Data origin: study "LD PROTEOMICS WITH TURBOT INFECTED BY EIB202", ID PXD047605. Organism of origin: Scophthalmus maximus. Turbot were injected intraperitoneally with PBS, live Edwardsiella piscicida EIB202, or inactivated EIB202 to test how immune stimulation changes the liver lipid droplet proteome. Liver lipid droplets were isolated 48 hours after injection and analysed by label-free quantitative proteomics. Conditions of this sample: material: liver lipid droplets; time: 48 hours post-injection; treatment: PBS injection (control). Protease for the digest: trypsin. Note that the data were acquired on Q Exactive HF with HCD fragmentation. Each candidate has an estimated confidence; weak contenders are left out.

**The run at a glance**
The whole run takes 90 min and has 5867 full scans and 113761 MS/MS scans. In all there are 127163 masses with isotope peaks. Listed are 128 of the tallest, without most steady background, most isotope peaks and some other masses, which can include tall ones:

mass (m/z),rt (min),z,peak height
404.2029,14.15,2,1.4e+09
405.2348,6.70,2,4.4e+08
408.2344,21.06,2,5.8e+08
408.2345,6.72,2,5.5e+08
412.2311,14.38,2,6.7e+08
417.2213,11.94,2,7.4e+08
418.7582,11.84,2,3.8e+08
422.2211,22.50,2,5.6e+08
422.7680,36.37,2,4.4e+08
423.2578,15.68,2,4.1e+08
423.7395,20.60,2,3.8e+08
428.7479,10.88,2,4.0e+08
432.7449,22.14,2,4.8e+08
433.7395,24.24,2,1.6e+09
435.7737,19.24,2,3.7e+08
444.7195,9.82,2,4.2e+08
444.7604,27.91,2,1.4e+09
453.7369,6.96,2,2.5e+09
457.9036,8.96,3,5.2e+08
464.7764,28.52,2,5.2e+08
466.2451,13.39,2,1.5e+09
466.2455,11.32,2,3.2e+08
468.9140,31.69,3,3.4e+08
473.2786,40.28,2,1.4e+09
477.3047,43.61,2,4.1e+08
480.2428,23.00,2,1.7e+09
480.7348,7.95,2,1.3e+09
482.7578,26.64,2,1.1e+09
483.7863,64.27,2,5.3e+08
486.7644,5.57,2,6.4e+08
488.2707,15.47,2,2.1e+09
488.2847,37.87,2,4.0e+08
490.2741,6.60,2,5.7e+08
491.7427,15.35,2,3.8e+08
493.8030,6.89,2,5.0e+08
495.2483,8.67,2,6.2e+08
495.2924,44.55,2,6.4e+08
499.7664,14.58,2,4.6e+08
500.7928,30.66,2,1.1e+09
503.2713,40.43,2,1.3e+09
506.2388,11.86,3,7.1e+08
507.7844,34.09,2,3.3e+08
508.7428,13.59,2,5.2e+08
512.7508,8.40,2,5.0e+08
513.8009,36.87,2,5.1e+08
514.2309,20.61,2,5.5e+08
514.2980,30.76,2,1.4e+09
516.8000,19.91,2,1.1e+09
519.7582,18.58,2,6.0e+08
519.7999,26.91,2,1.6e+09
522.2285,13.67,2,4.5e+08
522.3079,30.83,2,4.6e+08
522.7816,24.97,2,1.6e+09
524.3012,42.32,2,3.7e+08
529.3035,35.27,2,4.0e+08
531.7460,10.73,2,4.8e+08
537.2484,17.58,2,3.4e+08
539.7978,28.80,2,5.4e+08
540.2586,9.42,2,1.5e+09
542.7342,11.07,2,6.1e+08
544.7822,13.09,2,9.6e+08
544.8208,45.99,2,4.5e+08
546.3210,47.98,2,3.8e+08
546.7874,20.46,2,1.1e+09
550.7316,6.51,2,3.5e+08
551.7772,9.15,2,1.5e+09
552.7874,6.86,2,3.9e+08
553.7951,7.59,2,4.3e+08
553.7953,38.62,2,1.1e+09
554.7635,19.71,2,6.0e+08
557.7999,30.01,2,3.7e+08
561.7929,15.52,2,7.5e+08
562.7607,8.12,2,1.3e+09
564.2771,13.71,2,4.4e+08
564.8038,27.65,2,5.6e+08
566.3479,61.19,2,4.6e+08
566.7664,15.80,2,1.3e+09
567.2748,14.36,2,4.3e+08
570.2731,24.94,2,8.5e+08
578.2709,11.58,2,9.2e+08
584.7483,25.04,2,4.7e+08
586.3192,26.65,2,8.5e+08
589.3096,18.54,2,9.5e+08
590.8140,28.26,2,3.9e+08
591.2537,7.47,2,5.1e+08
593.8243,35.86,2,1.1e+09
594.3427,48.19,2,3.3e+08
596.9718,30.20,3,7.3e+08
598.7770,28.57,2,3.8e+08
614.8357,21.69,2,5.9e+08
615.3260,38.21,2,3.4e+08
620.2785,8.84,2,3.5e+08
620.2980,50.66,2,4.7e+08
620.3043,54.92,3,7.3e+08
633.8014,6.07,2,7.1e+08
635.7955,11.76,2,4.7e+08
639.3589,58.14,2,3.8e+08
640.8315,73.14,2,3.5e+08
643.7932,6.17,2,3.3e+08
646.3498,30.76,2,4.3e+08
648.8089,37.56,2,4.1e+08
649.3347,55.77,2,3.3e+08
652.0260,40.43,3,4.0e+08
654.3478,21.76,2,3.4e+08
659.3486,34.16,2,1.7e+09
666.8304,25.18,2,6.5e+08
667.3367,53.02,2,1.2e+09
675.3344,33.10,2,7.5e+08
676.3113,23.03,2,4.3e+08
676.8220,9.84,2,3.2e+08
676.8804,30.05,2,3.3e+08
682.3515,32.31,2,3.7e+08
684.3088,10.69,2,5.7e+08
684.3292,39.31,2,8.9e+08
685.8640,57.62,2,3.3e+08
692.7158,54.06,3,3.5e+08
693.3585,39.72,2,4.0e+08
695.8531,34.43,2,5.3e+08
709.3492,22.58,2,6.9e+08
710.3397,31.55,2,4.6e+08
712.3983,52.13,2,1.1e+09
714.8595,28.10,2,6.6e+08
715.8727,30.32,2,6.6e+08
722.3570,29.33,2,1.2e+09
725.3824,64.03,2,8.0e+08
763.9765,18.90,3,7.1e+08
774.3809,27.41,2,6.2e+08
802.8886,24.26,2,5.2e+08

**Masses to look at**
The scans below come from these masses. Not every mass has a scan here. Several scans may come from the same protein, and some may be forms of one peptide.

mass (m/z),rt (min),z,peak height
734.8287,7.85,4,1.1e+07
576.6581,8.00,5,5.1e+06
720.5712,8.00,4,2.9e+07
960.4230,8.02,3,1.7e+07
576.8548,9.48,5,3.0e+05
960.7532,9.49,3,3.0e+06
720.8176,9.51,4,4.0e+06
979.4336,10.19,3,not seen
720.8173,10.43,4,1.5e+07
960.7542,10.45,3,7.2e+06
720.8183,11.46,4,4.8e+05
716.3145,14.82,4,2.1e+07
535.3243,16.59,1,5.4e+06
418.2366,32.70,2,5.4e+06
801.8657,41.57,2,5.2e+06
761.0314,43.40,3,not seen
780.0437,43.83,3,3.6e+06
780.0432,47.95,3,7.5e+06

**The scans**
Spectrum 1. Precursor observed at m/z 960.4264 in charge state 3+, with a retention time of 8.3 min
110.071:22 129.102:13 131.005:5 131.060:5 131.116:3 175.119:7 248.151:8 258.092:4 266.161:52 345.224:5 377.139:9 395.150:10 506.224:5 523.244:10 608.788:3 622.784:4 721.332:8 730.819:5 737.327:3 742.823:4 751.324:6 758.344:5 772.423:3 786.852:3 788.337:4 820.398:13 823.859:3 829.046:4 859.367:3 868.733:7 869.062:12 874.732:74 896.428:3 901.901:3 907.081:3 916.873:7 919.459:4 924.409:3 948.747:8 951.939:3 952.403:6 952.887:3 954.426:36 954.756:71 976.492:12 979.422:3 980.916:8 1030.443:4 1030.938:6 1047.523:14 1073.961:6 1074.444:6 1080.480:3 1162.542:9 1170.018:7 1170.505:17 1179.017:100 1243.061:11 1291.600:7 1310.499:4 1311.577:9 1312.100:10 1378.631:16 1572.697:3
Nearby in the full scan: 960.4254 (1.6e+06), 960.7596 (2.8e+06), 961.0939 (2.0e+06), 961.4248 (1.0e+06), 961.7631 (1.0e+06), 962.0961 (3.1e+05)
Annotated peaks: H immonium (110.071); y1 (175.119); b2 (258.092); int HK (266.161); y3 (345.224); b3-H2O (377.139); b3 (395.150); b4-NH3 (506.224); b4 (523.244); y6 (721.332); b13-NH3 2+ (742.823); b13 2+ (751.324); y14 2+ (758.344); y15 2+ (786.852); y7 (820.398); y23 3+ (829.046); b15 2+ (859.367); y24 3+ (874.732); y25 3+ (907.081); b16 2+ (916.873); b8 (919.459); b17 2+ (952.403); p-H2O 3+ (954.426); p-NH3 3+ (954.756); y9 (976.492); b18 2+ (980.916); b19 2+ (1030.443); b19 2+ isotope (1030.938); y10 (1047.523); y20 2+ (1073.961); y11 (1162.542); y22-H2O 2+ (1170.018); y22-NH3 2+ (1170.505); y22 2+ (1179.017); y23 2+ (1243.061); y12 (1291.600); y24 2+ (1311.577); y13 (1378.631); y15 (1572.697)
Possible identities:
1. C(cam)PHKPLGENNC(cam)GHSEDAGVVC(cam)SEAVR - high
Source protein: Soluble scavenger receptor cysteine-rich domain-containing protein SSC5D (SMAX5B_008157, A0A2U9CTD0)

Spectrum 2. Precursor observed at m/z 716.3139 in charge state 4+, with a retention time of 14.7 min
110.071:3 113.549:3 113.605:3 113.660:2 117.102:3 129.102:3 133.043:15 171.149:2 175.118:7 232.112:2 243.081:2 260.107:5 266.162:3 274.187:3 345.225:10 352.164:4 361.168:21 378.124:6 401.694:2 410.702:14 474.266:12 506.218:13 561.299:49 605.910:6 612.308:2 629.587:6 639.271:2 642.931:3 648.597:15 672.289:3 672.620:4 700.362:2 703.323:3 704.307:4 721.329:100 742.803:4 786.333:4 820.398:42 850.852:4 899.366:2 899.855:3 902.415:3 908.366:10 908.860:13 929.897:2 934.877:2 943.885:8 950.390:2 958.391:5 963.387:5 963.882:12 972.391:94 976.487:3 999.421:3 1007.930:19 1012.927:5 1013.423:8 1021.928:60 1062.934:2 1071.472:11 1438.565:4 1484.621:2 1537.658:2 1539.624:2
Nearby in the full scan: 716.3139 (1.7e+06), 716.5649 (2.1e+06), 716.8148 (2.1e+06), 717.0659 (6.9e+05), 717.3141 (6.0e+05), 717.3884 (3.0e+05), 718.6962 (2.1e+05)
Against scan 1, the neutral mass is about 17.03 Da lighter. Shared peaks include scan 1's y1, y3, y6, y7 and y9. Moved by the same mass, divided by the ion's charge: that scan's b3 to 378.124, b4 to 506.218, b8 to 902.415, b13 2+ to 742.803, b15 2+ to 850.852.
Annotated peaks: H immonium (110.071); C(cam) immonium (133.043); y1 (175.118); int VC(cam)-CO (232.112); int VC(cam) (260.107); int HK (266.162); y2 (274.187); y3 (345.225); y6-H2O 2+ (352.164); y6 2+ (361.168); b3 (378.124); y7-H2O 2+ (401.694); y7 2+ (410.702); y4 (474.266); b4 (506.218); y5 (561.299); b16 3+ (605.910); b17 3+ (629.587); b18 3+ (648.597); y6-H2O (703.323); y6-NH3 (704.307); y6 (721.329); b13 2+ (742.803); b14 2+ (786.333); y7 (820.398); b15 2+ (850.852); b16-H2O 2+ (899.366); b16-NH3 2+ (899.855); b8 (902.415); b16 2+ (908.366); b16 2+ isotope (908.860); b17-H2O 2+ (934.877); b17 2+ (943.885); b18-H2O 2+ (963.387); b18-NH3 2+ (963.882); b18 2+ (972.391); y9 (976.487); b19-H2O 2+ (1012.927); b19-NH3 2+ (1013.423); b19 2+ (1021.928); b20-NH3 2+ (1062.934); b20 2+ (1071.472); b13 (1484.621)
Possible identities:
1. C(pyrocam)PHKPLGENNC(cam)GHSEDAGVVC(cam)SEAVR - medium
Source protein: Soluble scavenger receptor cysteine-rich domain-containing protein SSC5D (SMAX5B_008157, A0A2U9CTD0), if the peptide is right

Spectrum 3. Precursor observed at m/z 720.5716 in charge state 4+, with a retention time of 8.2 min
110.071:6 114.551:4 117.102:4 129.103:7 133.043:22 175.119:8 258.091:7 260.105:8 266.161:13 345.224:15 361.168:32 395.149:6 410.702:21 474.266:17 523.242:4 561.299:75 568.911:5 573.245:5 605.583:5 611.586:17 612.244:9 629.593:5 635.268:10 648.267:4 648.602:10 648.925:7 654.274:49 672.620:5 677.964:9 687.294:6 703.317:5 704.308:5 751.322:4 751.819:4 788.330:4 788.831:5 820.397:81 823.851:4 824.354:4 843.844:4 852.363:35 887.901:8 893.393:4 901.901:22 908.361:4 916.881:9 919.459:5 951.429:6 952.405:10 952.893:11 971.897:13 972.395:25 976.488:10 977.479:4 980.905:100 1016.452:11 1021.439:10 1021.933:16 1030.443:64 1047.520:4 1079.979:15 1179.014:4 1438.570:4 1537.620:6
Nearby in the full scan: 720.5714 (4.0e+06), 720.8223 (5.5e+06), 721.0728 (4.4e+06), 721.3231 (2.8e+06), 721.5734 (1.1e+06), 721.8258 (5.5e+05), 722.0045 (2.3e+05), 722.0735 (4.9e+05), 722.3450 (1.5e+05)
Same neutral mass as scan 1, in a different charge state and at about the same time. Recurring here: scan 1's b18 2+, b19 2+, y1, y3, y7, y9, y10 and y22 2+.
Annotated peaks: H immonium (110.071); a1 (133.043); y1 (175.119); b2 (258.091); int VC(cam) (260.105); int HK (266.161); y3 (345.224); y6 2+ (361.168); b3 (395.149); y7 2+ (410.702); y4 (474.266); b4 (523.242); y5 (561.299); b15 3+ (573.245); b16 3+ (611.586); b17 3+ (635.268); b19 3+ (687.294); y6-H2O (703.317); y6-NH3 (704.308); b13 2+ (751.322); b13 2+ isotope (751.819); y7 (820.397); b16-NH3 2+ (908.361); b16 2+ (916.881); b18-H2O 2+ (971.897); b18-NH3 2+ (972.395); y9 (976.488); b18 2+ (980.905); b9-NH3 (1016.452); b19-H2O 2+ (1021.439); b19-NH3 2+ (1021.933); b19 2+ (1030.443); y10 (1047.520); b20 2+ (1079.979); y22 2+ (1179.014)
Possible identities:
1. C(cam)PHKPLGENNC(cam)GHSEDAGVVC(cam)SEAVR - high
Source protein: Soluble scavenger receptor cysteine-rich domain-containing protein SSC5D (SMAX5B_008157, A0A2U9CTD0)

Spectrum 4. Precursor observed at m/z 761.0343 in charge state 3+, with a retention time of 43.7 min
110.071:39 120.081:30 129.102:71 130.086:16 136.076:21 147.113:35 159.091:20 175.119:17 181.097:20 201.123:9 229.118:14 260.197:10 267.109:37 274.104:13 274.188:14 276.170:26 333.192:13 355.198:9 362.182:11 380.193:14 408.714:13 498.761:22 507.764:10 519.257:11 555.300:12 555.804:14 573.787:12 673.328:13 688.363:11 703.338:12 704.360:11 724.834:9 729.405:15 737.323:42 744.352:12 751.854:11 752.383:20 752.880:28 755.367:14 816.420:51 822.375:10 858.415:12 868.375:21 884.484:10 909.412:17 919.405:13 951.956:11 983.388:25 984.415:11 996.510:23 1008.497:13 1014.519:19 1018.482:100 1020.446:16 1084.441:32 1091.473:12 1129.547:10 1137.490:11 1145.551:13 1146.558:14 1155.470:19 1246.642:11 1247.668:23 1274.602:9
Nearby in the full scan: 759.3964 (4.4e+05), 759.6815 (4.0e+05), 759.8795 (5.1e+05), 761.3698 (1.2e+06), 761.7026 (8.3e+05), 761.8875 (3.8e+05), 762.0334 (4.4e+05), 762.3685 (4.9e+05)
Annotated peaks: H immonium (110.071); y1-H2O (129.102); y1-NH3 (130.086); y1 (147.113); W immonium (159.091); y2 (260.197); b2 (267.109); b3-H2O (362.182); b3 (380.193); y13 2+ (744.352); p-NH3 3+ (755.367); y15 2+ (858.415); y8 (884.484); b7 (909.412); y10 (1145.551); y10 isotope (1146.558)
Possible identities:
1. HEIWLDDVQC(cam)TGHETSILK - high
Source protein: Soluble scavenger receptor cysteine-rich domain-containing protein SSC5D (SMAX5B_008157, A0A2U9CTD0)
Probable second peptide in the scan: IPSAVGYQPTLATDMGTM(ox)QER/3 at m/z 761.37, with y1 (175.119); b7 (688.363); y6 (737.323); b8 (816.420); y8 (983.388); b10 (1014.519); y9 (1084.441); y10 (1155.470)

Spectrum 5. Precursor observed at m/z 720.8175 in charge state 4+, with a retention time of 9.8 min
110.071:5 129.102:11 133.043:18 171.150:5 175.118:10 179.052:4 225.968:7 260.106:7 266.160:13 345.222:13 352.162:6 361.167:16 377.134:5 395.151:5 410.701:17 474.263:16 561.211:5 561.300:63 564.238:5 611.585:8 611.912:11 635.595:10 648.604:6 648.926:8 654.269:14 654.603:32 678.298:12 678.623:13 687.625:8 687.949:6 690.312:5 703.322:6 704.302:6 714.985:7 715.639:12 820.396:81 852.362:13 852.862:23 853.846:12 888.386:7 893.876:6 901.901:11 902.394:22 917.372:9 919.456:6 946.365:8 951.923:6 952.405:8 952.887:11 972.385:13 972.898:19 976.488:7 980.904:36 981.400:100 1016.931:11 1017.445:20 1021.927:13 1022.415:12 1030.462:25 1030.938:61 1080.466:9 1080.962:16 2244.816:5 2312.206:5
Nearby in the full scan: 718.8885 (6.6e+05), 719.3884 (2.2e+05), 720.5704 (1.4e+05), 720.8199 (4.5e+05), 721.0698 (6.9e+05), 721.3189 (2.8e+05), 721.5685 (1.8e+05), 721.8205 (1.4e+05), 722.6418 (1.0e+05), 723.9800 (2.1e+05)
Annotated peaks: H immonium (110.071); a1 (133.043); y1 (175.118); int VC(cam) (260.106); int HK (266.160); y3 (345.222); y6-H2O 2+ (352.162); y6 2+ (361.167); b3-H2O (377.134); b3 (395.151); y7 2+ (410.701); y4 (474.263); y5 (561.300); b16 3+ (611.912); b17 3+ (635.595); b18 3+ (654.603); b19 3+ (687.625); y6-H2O (703.322); y6-NH3 (704.302); y7 (820.396); b16 2+ (917.372); b8 (919.456); b17 2+ (952.887); b18-H2O 2+ (972.385); b18-NH3 2+ (972.898); y9 (976.488); b18 2+ (981.400); b9-NH3 (1017.445); b19-H2O 2+ (1021.927); b19-NH3 2+ (1022.415); b19 2+ (1030.938); b20 2+ (1080.466); b20 2+ isotope (1080.962)
Possible identities:
1. C(cam)PHKPLGEN(deam)NC(cam)GHSEDAGVVC(cam)SEAVR - low
2. C(cam)PHKPLGENN(deam)C(cam)GHSEDAGVVC(cam)SEAVR - very low
Source protein: Soluble scavenger receptor cysteine-rich domain-containing protein SSC5D (SMAX5B_008157, A0A2U9CTD0), if the peptide is right

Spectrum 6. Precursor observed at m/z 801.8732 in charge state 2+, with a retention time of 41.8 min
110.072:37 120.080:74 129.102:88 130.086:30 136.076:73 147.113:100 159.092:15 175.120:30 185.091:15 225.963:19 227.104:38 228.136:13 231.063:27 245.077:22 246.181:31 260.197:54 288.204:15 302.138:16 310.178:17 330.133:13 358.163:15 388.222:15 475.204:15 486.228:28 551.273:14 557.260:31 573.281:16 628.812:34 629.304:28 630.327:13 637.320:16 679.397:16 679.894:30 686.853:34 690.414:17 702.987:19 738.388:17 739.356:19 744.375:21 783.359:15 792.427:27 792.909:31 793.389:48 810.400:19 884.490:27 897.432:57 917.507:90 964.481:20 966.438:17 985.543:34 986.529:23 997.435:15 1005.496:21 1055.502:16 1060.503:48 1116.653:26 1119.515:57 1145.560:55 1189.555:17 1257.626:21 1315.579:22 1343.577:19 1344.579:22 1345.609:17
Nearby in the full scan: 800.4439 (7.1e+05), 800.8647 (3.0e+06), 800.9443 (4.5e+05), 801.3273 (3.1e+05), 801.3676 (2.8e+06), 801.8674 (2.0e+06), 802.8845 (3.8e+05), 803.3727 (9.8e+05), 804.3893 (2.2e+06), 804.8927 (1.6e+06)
Compared with scan 4, the neutral mass is about 678.35 Da lighter. Shared peaks include scan 4's y1, y2, y8 and y10. Shifted by that mass: that scan's b7 to 231.063 (b2 here).
Annotated peaks: H immonium (110.072); y1-H2O (129.102); y1-NH3 (130.086); y1 (147.113); b2 (231.063); y2 (260.197); a3 (302.138); b3 (330.133); y10 2+ (573.281); y11-NH3 2+ (628.812); y11 2+ (637.320); y12 2+ (686.853); y6 (690.414); y13 2+ (744.375); y8 (884.490); y9 (985.543); y10 (1145.560); b12 (1343.577); b12 isotope (1344.579)
Possible identities:
1. DDVQC(cam)TGHETSILK - high
Source protein: Soluble scavenger receptor cysteine-rich domain-containing protein SSC5D (SMAX5B_008157, A0A2U9CTD0)

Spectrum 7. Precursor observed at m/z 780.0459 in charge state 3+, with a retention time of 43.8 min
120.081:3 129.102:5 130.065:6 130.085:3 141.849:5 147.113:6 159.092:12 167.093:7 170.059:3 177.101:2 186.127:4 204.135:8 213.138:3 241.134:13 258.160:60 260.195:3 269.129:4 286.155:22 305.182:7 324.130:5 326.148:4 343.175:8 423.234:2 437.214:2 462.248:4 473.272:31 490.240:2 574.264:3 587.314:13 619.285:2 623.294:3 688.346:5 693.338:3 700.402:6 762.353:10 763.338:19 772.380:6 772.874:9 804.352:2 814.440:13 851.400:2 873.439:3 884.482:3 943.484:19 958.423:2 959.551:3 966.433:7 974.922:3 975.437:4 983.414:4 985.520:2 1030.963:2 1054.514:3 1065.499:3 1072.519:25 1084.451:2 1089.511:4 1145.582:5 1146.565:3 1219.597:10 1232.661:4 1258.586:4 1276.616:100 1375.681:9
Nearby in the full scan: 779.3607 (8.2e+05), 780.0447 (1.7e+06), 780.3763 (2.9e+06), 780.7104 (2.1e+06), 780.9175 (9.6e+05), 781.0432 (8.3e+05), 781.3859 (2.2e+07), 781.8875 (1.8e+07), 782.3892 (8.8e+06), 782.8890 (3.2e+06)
Relative to scan 4, the neutral mass is about 57.03 Da heavier. Shared peaks include scan 4's y1, y2 and y8. Shifted by that mass: that scan's b7 to 966.433.
Annotated peaks: y1-H2O (129.102); y1-NH3 (130.085); y1 (147.113); W immonium (159.092); a1 (167.093); y2 (260.195); b2 (324.130); b3 (437.214); b4 (623.294); b6 (851.400); y8 (884.482); b7 (966.433); b16-NH3 2+ (974.922); b16 2+ (983.414); y9 (985.520); b17-H2O 2+ (1030.963); b8 (1065.499); y18 2+ (1072.519)
Possible identities:
1. (cam)-HEIWLDDVQC(cam)TGHETSILK - low
2. H(cam)EIWLDDVQC(cam)TGHETSILK - very low
Source protein: Soluble scavenger receptor cysteine-rich domain-containing protein SSC5D (SMAX5B_008157, A0A2U9CTD0)

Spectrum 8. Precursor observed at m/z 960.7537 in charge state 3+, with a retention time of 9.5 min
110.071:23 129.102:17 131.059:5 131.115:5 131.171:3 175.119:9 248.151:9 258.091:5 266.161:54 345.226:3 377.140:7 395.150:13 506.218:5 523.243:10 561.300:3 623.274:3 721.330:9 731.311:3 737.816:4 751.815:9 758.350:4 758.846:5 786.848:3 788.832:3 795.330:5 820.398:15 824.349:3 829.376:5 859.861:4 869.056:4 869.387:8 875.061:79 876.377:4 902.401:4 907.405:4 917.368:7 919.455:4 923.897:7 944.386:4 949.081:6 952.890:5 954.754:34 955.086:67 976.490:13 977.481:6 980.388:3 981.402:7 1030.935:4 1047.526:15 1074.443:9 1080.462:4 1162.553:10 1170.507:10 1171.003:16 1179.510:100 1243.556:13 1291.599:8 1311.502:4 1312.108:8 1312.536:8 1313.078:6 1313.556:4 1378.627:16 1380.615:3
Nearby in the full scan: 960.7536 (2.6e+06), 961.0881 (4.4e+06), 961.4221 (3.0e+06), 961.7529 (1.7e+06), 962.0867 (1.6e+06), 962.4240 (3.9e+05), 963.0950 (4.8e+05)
Relative to scan 1, this peptide measures about 0.98 Da heavier. The peaks in common include scan 1's y7, y9, y10, y11, y12, y13, y14 2+ and y15 2+. Shifted by that mass, divided by the ion's charge: that scan's b13 2+ to 751.815, b15 2+ to 859.861, b16 2+ to 917.368, b17 2+ to 952.890, b18 2+ to 981.402.
Annotated peaks: H immonium (110.071); y1 (175.119); b2 (258.091); int HK (266.161); y3 (345.226); b3-H2O (377.140); b3 (395.150); b4-NH3 (506.218); b4 (523.243); y5 (561.300); y6 (721.330); b13 2+ (751.815); y14 2+ (758.350); y14 2+ isotope (758.846); y15 2+ (786.848); b14 2+ (795.330); y7 (820.398); y23 3+ (829.376); b15 2+ (859.861); y24 3+ (875.061); y25 3+ (907.405); b16 2+ (917.368); b8 (919.455); y17 2+ (923.897); b17-NH3 2+ (944.386); b17 2+ (952.890); p-H2O 3+ (954.754); p-NH3 3+ (955.086); y9 (976.490); b18 2+ (981.402); b19 2+ (1030.935); y10 (1047.526); y20 2+ (1074.443); b20 2+ (1080.462); y11 (1162.553); y22-H2O 2+ (1170.507); y22-NH3 2+ (1171.003); y22 2+ (1179.510); y23 2+ (1243.556); y12 (1291.599); y13 (1378.627)
Possible identities:
1. C(cam)PHKPLGEN(deam)NC(cam)GHSEDAGVVC(cam)SEAVR - fairly high
2. C(cam)PHKPLGENN(deam)C(cam)GHSEDAGVVC(cam)SEAVR - very low
Source protein: Soluble scavenger receptor cysteine-rich domain-containing protein SSC5D (SMAX5B_008157, A0A2U9CTD0)

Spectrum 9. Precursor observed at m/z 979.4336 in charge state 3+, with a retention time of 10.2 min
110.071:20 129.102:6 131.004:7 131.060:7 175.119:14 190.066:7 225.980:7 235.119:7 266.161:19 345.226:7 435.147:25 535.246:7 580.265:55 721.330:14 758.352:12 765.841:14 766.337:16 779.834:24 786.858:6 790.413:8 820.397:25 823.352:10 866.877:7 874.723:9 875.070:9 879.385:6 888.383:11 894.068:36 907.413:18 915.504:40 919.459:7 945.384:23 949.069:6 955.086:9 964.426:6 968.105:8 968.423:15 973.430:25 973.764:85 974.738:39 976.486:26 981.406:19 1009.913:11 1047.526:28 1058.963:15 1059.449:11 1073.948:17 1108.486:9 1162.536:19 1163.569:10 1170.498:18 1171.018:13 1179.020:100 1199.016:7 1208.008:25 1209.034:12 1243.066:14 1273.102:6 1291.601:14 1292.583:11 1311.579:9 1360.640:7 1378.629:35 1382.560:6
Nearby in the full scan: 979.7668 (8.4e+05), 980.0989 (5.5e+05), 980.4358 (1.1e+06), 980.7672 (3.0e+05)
Relative to scan 1, this peptide measures about 57.02 Da heavier. Shared peaks include that scan's y11, y12, y13, y14 2+, y15 2+, y20 2+, y22 2+ and y23 2+. Shifted by that mass, divided by the ion's charge: scan 1's b4 to 580.265, b13 2+ to 779.834, b16 2+ to 945.384, b19 2+ to 1058.963.
Annotated peaks: H immonium (110.071); y1 (175.119); y3 (345.226); b4 (580.265); y6 (721.330); y14 2+ (758.352); b13 2+ (779.834); y15 2+ (786.858); b6 (790.413); y7 (820.397); b14 2+ (823.352); y16 2+ (866.877); y8 (919.459); b16 2+ (945.384); p-H2O 3+ (973.430); p-NH3 3+ (973.764); y10 (1047.526); b19 2+ (1058.963); y20 2+ (1073.948); b20 2+ (1108.486); y11 (1162.536); y22-NH3 2+ (1170.498); y22 2+ (1179.020); y23 2+ (1243.066); y12 (1291.601); y13-H2O (1360.640); y13 (1378.629)
Possible identities:
1. C(cam)PH(cam)KPLGENNC(cam)GHSEDAGVVC(cam)SEAVR - low
2. (cam)-C(cam)PHKPLGENNC(cam)GHSEDAGVVC(cam)SEAVR - very low
Source protein: Soluble scavenger receptor cysteine-rich domain-containing protein SSC5D (SMAX5B_008157, A0A2U9CTD0), if the peptide is right

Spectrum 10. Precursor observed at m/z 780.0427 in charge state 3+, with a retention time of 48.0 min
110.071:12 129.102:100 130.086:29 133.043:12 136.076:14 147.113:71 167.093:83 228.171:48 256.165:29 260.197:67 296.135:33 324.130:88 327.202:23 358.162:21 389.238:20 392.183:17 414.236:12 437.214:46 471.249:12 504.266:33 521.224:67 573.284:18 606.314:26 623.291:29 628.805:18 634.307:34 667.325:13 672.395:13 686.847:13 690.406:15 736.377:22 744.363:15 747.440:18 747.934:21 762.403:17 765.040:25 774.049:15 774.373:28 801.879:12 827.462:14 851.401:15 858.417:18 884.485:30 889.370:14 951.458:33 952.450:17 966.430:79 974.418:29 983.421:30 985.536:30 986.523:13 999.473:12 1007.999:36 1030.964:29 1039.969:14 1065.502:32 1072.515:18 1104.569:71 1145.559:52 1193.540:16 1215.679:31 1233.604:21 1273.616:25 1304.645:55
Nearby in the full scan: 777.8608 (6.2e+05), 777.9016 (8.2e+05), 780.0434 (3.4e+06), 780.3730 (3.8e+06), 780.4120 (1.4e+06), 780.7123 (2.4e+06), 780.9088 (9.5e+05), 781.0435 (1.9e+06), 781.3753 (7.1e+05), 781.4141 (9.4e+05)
Compared with scan 4, this peptide measures about 57.03 Da heavier. Shared peaks include scan 4's y1, y2, y8, y10, y13 2+ and y15 2+. Moved by the same mass: that scan's b2 to 324.130, b3 to 437.214, b7 to 966.430.
Annotated peaks: H immonium (110.071); y1-H2O (129.102); y1-NH3 (130.086); C(cam) immonium (133.043); y1 (147.113); a1 (167.093); y2 (260.197); a2 (296.135); b2 (324.130); y7 2+ (414.236); b3 (437.214); y10 2+ (573.284); b4 (623.291); y11-NH3 2+ (628.805); y6-H2O (672.395); y12 2+ (686.847); y6 (690.406); b5 (736.377); y13 2+ (744.363); p-H2O 3+ (774.049); p-NH3 3+ (774.373); y14 2+ (801.879); y7 (827.462); b6 (851.401); y15 2+ (858.417); y8 (884.485); y16 2+ (951.458); b7 (966.430); b16-H2O 2+ (974.418); b16 2+ (983.421); y9 (985.536); y17-NH3 2+ (999.473); y17 2+ (1007.999); b17-H2O 2+ (1030.964); b17 2+ (1039.969); b8 (1065.502); y18 2+ (1072.515); y10 (1145.559); y11 (1273.616)
Possible identities:
1. H(cam)EIWLDDVQC(cam)TGHETSILK - low
2. (cam)-HEIWLDDVQC(cam)TGHETSILK - very low
Source protein: Soluble scavenger receptor cysteine-rich domain-containing protein SSC5D (SMAX5B_008157, A0A2U9CTD0)

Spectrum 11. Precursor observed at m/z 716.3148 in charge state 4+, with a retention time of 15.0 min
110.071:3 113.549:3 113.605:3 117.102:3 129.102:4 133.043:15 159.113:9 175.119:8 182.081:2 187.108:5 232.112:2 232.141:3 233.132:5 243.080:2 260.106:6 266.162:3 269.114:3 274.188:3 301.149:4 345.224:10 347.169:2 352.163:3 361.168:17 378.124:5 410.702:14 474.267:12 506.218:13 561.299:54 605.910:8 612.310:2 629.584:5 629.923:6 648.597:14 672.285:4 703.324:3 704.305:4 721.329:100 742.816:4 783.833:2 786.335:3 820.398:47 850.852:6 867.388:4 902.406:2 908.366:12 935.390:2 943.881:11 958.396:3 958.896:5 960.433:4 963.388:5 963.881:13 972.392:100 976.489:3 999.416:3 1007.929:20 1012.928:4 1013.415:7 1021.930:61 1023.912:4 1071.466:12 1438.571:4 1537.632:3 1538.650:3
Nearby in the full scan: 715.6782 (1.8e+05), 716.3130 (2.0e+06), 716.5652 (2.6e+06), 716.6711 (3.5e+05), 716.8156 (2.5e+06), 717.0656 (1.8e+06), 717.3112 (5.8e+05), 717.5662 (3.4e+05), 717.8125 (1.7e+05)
Against scan 3, this peptide measures about 17.03 Da lighter. Shared peaks include scan 3's y1, y3, y4, y5, y6 2+, y7, y7 2+ and y9. Shifted by that mass, divided by the ion's charge: scan 3's b3 to 378.124, b4 to 506.218, b13 2+ to 742.816, b16 2+ to 908.366, b16 3+ to 605.910.
Annotated peaks: H immonium (110.071); C(cam) immonium (133.043); y1 (175.119); int VC(cam)-CO (232.112); int VC(cam) (260.106); int HK (266.162); y2 (274.188); y3 (345.224); y6-H2O 2+ (352.163); y6 2+ (361.168); b3 (378.124); y7 2+ (410.702); y4 (474.267); b4 (506.218); y5 (561.299); b16 3+ (605.910); b17 3+ (629.584); b17 3+ isotope (629.923); b18 3+ (648.597); y6-H2O (703.324); y6-NH3 (704.305); y6 (721.329); b13 2+ (742.816); b14 2+ (786.335); y7 (820.398); b15 2+ (850.852); b16 2+ (908.366); b17 2+ (943.881); b18-H2O 2+ (963.388); b18-NH3 2+ (963.881); b18 2+ (972.392); y9 (976.489); b19-H2O 2+ (1012.928); b19-NH3 2+ (1013.415); b19 2+ (1021.930); b20 2+ (1071.466)
Possible identities:
1. C(pyrocam)PHKPLGENNC(cam)GHSEDAGVVC(cam)SEAVR - medium
Source protein: Soluble scavenger receptor cysteine-rich domain-containing protein SSC5D (SMAX5B_008157, A0A2U9CTD0), if the peptide is right

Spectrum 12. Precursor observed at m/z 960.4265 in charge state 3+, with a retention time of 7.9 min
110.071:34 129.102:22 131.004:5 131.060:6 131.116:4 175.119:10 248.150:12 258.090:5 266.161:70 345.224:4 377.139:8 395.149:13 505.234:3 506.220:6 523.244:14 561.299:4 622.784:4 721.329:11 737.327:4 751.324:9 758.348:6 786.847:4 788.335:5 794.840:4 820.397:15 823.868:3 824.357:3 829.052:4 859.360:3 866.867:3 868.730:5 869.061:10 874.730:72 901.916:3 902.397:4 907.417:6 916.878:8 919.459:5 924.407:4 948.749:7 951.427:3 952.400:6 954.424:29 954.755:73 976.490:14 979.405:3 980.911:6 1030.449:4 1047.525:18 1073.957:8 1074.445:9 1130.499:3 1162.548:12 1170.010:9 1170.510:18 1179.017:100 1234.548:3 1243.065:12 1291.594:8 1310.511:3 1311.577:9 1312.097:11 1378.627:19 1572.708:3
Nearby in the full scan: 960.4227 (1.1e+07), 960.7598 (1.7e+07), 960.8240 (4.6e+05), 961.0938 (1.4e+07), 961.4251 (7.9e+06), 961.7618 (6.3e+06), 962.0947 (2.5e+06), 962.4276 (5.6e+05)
Same precursor as scan 1 and at about the same time. Recurring here: that scan's y12, y13, y14 2+, y15, y20 2+, y22 2+, y23 2+ and y24 3+.
Annotated peaks: H immonium (110.071); y1 (175.119); b2 (258.090); int HK (266.161); y3 (345.224); b3-H2O (377.139); b3 (395.149); b4-H2O (505.234); b4-NH3 (506.220); b4 (523.244); y5 (561.299); y6 (721.329); b13 2+ (751.324); y14 2+ (758.348); b14 2+ (794.840); y7 (820.397); b15 2+ (859.360); y16 2+ (866.867); y24 3+ (874.730); b16 2+ (916.878); b17 2+ (952.400); p-H2O 3+ (954.424); p-NH3 3+ (954.755); y9 (976.490); b18 2+ (980.911); b19 2+ (1030.449); y10 (1047.525); y20 2+ (1073.957); y21 2+ (1130.499); y11 (1162.548); y22-H2O 2+ (1170.010); y22-NH3 2+ (1170.510); y22 2+ (1179.017); y23-NH3 2+ (1234.548); y23 2+ (1243.065); y12 (1291.594); y13 (1378.627); y15 (1572.708)
Possible identities:
1. C(cam)PHKPLGENNC(cam)GHSEDAGVVC(cam)SEAVR - high
Source protein: Soluble scavenger receptor cysteine-rich domain-containing protein SSC5D (SMAX5B_008157, A0A2U9CTD0)

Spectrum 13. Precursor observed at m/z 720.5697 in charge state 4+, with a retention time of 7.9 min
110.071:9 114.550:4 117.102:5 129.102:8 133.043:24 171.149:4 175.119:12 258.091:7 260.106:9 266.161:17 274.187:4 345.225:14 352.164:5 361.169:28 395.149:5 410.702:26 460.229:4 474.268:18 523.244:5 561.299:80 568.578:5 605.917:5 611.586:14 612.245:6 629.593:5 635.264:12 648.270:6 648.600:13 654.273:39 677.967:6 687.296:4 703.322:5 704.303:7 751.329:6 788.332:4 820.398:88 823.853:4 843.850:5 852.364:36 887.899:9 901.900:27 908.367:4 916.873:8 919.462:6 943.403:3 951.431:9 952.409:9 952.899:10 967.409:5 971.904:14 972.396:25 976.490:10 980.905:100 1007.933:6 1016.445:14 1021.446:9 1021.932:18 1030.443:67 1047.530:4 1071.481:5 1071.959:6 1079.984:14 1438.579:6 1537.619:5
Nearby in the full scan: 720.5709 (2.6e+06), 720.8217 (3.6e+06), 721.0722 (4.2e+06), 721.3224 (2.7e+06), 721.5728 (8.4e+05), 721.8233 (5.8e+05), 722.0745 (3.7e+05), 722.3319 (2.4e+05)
The same precursor as scan 3 and at about the same time. The peaks in common include that scan's y3, y4, y5, y6 2+, y7, y7 2+, y9 and y10.
Annotated peaks: H immonium (110.071); a1 (133.043); y1 (175.119); b2 (258.091); int VC(cam) (260.106); int HK (266.161); y2 (274.187); y3 (345.225); y6-H2O 2+ (352.164); y6 2+ (361.169); b3 (395.149); y7 2+ (410.702); b8 2+ (460.229); y4 (474.268); b4 (523.244); y5 (561.299); b16 3+ (611.586); b17 3+ (635.264); b19 3+ (687.296); y6-H2O (703.322); y6-NH3 (704.303); b13 2+ (751.329); y7 (820.398); b16-NH3 2+ (908.367); b16 2+ (916.873); b18-H2O 2+ (971.904); b18-NH3 2+ (972.396); y9 (976.490); b18 2+ (980.905); b19-NH3 2+ (1021.932); b19 2+ (1030.443); y10 (1047.530)
Possible identities:
1. C(cam)PHKPLGENNC(cam)GHSEDAGVVC(cam)SEAVR - high
Source protein: Soluble scavenger receptor cysteine-rich domain-containing protein SSC5D (SMAX5B_008157, A0A2U9CTD0)

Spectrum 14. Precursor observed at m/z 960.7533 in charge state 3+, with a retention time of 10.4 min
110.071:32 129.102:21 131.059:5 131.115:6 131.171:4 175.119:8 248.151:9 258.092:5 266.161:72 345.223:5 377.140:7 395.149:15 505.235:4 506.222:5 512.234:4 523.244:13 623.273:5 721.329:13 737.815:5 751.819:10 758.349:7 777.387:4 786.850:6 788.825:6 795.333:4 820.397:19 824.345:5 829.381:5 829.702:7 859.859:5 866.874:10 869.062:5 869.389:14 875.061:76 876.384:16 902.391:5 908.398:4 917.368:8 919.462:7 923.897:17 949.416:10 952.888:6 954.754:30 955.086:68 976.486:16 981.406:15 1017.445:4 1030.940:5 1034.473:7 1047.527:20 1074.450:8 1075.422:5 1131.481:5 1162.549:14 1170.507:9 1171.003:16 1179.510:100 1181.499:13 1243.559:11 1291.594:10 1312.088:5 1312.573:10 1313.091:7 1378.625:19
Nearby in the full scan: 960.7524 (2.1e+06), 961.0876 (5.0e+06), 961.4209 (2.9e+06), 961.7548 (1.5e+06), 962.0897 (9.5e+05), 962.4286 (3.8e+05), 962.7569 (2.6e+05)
The same precursor as scan 8. The peaks in common include scan 8's y13, y14 2+, y15 2+, y17 2+, y20 2+, y22 2+, y23 2+ and y24 3+.
Annotated peaks: H immonium (110.071); y1 (175.119); b2 (258.092); int HK (266.161); y3 (345.223); b3-H2O (377.140); b3 (395.149); b4-H2O (505.235); b4-NH3 (506.222); int PLGEN(deam) (512.234); b4 (523.244); y6 (721.329); b13 2+ (751.819); y14 2+ (758.349); y15 2+ (786.850); b14 2+ (795.333); y7 (820.397); b15 2+ (859.859); y16 2+ (866.874); y24 3+ (875.061); b16 2+ (917.368); y17 2+ (923.897); b17 2+ (952.888); p-H2O 3+ (954.754); p-NH3 3+ (955.086); y9 (976.486); b18 2+ (981.406); b9-NH3 (1017.445); b19 2+ (1030.940); b9 (1034.473); y10 (1047.527); y20 2+ (1074.450); b10-NH3 (1131.481); y11 (1162.549); y22-H2O 2+ (1170.507); y22-NH3 2+ (1171.003); y22 2+ (1179.510); y23 2+ (1243.559); y12 (1291.594); y24 2+ (1312.088); y13 (1378.625)
Possible identities:
1. C(cam)PHKPLGEN(deam)NC(cam)GHSEDAGVVC(cam)SEAVR - high
Source protein: Soluble scavenger receptor cysteine-rich domain-containing protein SSC5D (SMAX5B_008157, A0A2U9CTD0)

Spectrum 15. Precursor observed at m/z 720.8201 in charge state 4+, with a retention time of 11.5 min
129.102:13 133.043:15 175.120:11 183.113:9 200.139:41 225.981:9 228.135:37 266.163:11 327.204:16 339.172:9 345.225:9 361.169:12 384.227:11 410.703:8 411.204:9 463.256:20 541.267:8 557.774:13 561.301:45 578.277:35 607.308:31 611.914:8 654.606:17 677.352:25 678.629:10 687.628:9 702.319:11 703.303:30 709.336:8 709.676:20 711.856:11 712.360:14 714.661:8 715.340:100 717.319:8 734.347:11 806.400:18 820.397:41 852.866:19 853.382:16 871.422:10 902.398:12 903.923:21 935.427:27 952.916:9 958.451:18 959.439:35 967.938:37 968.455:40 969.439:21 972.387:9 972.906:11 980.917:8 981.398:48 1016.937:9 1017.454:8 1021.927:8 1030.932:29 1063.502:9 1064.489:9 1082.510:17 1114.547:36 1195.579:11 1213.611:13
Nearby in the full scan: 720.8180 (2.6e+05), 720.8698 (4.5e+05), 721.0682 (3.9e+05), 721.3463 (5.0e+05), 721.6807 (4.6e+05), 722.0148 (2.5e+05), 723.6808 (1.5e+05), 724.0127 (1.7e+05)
Annotated peaks: a1 (133.043); y1 (175.120); int AGV (228.135); int AGVV (327.204); y3 (345.225); y6 2+ (361.169); y7 2+ (410.703); y5 (561.301); b16 3+ (611.914); b18 3+ (654.606); b19 3+ (687.628); y7 (820.397); b18-H2O 2+ (972.387); b18 2+ (981.398); b9-NH3 (1017.454); b19-H2O 2+ (1021.927); b19 2+ (1030.932)
Possible identities:
1. C(cam)PHKPLGEN(deam)NC(cam)GHSEDAGVVC(cam)SEAVR - very low
2. C(cam)PHKPLGENNC(cam)GHSEDAGVVC(cam)SEAVR at M+1 - very low
3. C(cam)PHKPLGENN(deam)C(cam)GHSEDAGVVC(cam)SEAVR - very low
Source protein: Soluble scavenger receptor cysteine-rich domain-containing protein SSC5D (SMAX5B_008157, A0A2U9CTD0), if the peptide is right

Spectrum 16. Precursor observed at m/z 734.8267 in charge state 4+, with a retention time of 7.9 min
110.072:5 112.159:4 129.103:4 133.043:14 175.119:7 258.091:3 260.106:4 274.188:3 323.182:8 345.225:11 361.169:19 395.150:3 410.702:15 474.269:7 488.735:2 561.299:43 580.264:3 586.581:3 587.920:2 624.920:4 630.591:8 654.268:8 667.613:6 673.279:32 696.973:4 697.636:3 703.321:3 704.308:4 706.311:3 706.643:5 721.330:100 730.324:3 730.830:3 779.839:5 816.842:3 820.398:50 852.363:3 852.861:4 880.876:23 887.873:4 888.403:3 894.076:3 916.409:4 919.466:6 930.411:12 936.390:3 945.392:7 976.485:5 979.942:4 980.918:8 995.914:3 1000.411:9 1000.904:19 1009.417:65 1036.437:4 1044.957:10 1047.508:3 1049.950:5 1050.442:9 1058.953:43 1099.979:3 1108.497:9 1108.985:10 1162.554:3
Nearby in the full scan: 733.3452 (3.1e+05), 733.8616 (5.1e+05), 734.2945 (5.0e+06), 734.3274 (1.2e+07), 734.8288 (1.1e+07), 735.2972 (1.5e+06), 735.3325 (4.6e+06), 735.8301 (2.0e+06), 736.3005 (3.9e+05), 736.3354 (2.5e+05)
Against scan 12, this peptide measures about 57.02 Da heavier. The peaks in common include scan 12's b2, b3, y1, y3, y5, y6, y7 and y11. Shifted by that mass, divided by the ion's charge: that scan's b4 to 580.264, b13 2+ to 779.839, b15 2+ to 887.873, b16 2+ to 945.392, b17 2+ to 980.918.
Annotated peaks: H immonium (110.072); a1 (133.043); y1 (175.119); b2 (258.091); int VC(cam) (260.106); y2 (274.188); int HK(cam) (323.182); y3 (345.225); y6 2+ (361.169); b3 (395.150); y7 2+ (410.702); y4 (474.269); b8 2+ (488.735); y5 (561.299); b4 (580.264); b16 3+ (630.591); b17 3+ (654.268); b18 3+ (673.279); y6-H2O (703.321); y6-NH3 (704.308); b19 3+ (706.311); b19 3+ isotope (706.643); y6 (721.330); p-H2O 4+ (730.324); b13 2+ (779.839); y7 (820.398); b15 2+ (887.873); y8 (919.466); b16-H2O 2+ (936.390); b16 2+ (945.392); b17 2+ (980.918); b18-H2O 2+ (1000.411); b18-NH3 2+ (1000.904); b18 2+ (1009.417); y19-H2O 2+ (1036.437); b19-H2O 2+ (1049.950); b19-NH3 2+ (1050.442); b19 2+ (1058.953); b20-NH3 2+ (1099.979); b20 2+ (1108.497); y11 (1162.554)
Possible identities:
1. C(cam)PHK(cam)PLGENNC(cam)GHSEDAGVVC(cam)SEAVR - low
2. C(cam)PH(cam)KPLGENNC(cam)GHSEDAGVVC(cam)SEAVR - very low
Source protein: Soluble scavenger receptor cysteine-rich domain-containing protein SSC5D (SMAX5B_008157, A0A2U9CTD0), if the peptide is right

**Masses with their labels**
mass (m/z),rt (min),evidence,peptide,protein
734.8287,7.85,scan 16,C(cam)PHK(cam)PLGENNC(cam)GHSEDAGVVC(cam)SEAVR (uncertain),"Soluble scavenger receptor cysteine-rich domain-containing protein SSC5D (A0A2U9CTD0), if the peptide is right"
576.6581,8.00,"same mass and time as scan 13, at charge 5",C(cam)PHKPLGENNC(cam)GHSEDAGVVC(cam)SEAVR,Soluble scavenger receptor cysteine-rich domain-containing protein SSC5D (A0A2U9CTD0)
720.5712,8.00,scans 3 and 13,C(cam)PHKPLGENNC(cam)GHSEDAGVVC(cam)SEAVR,Soluble scavenger receptor cysteine-rich domain-containing protein SSC5D (A0A2U9CTD0)
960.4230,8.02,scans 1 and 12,C(cam)PHKPLGENNC(cam)GHSEDAGVVC(cam)SEAVR,Soluble scavenger receptor cysteine-rich domain-containing protein SSC5D (A0A2U9CTD0)
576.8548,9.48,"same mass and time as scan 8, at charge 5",C(cam)PHKPLGEN(deam)NC(cam)GHSEDAGVVC(cam)SEAVR (site uncertain),Soluble scavenger receptor cysteine-rich domain-containing protein SSC5D (A0A2U9CTD0)
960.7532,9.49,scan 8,C(cam)PHKPLGEN(deam)NC(cam)GHSEDAGVVC(cam)SEAVR (site uncertain),Soluble scavenger receptor cysteine-rich domain-containing protein SSC5D (A0A2U9CTD0)
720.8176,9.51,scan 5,C(cam)PHKPLGEN(deam)NC(cam)GHSEDAGVVC(cam)SEAVR (only a guess),"Soluble scavenger receptor cysteine-rich domain-containing protein SSC5D (A0A2U9CTD0), if the peptide is right"
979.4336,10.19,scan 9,C(cam)PH(cam)KPLGENNC(cam)GHSEDAGVVC(cam)SEAVR (uncertain),"Soluble scavenger receptor cysteine-rich domain-containing protein SSC5D (A0A2U9CTD0), if the peptide is right"
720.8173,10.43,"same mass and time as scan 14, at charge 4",C(cam)PHKPLGEN(deam)NC(cam)GHSEDAGVVC(cam)SEAVR,Soluble scavenger receptor cysteine-rich domain-containing protein SSC5D (A0A2U9CTD0)
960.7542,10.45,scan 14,C(cam)PHKPLGEN(deam)NC(cam)GHSEDAGVVC(cam)SEAVR,Soluble scavenger receptor cysteine-rich domain-containing protein SSC5D (A0A2U9CTD0)
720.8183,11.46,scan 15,C(cam)PHKPLGEN(deam)NC(cam)GHSEDAGVVC(cam)SEAVR (only a guess),"Soluble scavenger receptor cysteine-rich domain-containing protein SSC5D (A0A2U9CTD0), if the peptide is right"
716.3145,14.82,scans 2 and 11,C(pyrocam)PHKPLGENNC(cam)GHSEDAGVVC(cam)SEAVR (uncertain),"Soluble scavenger receptor cysteine-rich domain-containing protein SSC5D (A0A2U9CTD0), if the peptide is right"
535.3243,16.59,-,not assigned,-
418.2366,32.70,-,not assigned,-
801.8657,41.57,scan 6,DDVQC(cam)TGHETSILK,Soluble scavenger receptor cysteine-rich domain-containing protein SSC5D (A0A2U9CTD0)
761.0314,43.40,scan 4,HEIWLDDVQC(cam)TGHETSILK,Soluble scavenger receptor cysteine-rich domain-containing protein SSC5D (A0A2U9CTD0)
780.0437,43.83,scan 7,(cam)-HEIWLDDVQC(cam)TGHETSILK (site uncertain),Soluble scavenger receptor cysteine-rich domain-containing protein SSC5D (A0A2U9CTD0)
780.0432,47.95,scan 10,H(cam)EIWLDDVQC(cam)TGHETSILK (site uncertain),Soluble scavenger receptor cysteine-rich domain-containing protein SSC5D (A0A2U9CTD0)

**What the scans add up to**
- Scans 1, 3, 4, 6, 7, 8, 10, 12, 13 and 14: 3 peptides of Soluble scavenger receptor cysteine-rich domain-containing protein SSC5D (SMAX5B_008157, A0A2U9CTD0). These scans cover residues 316-360 of its 1497 residues. Scans 2, 5, 9, 11, 15 and 16 may belong here too.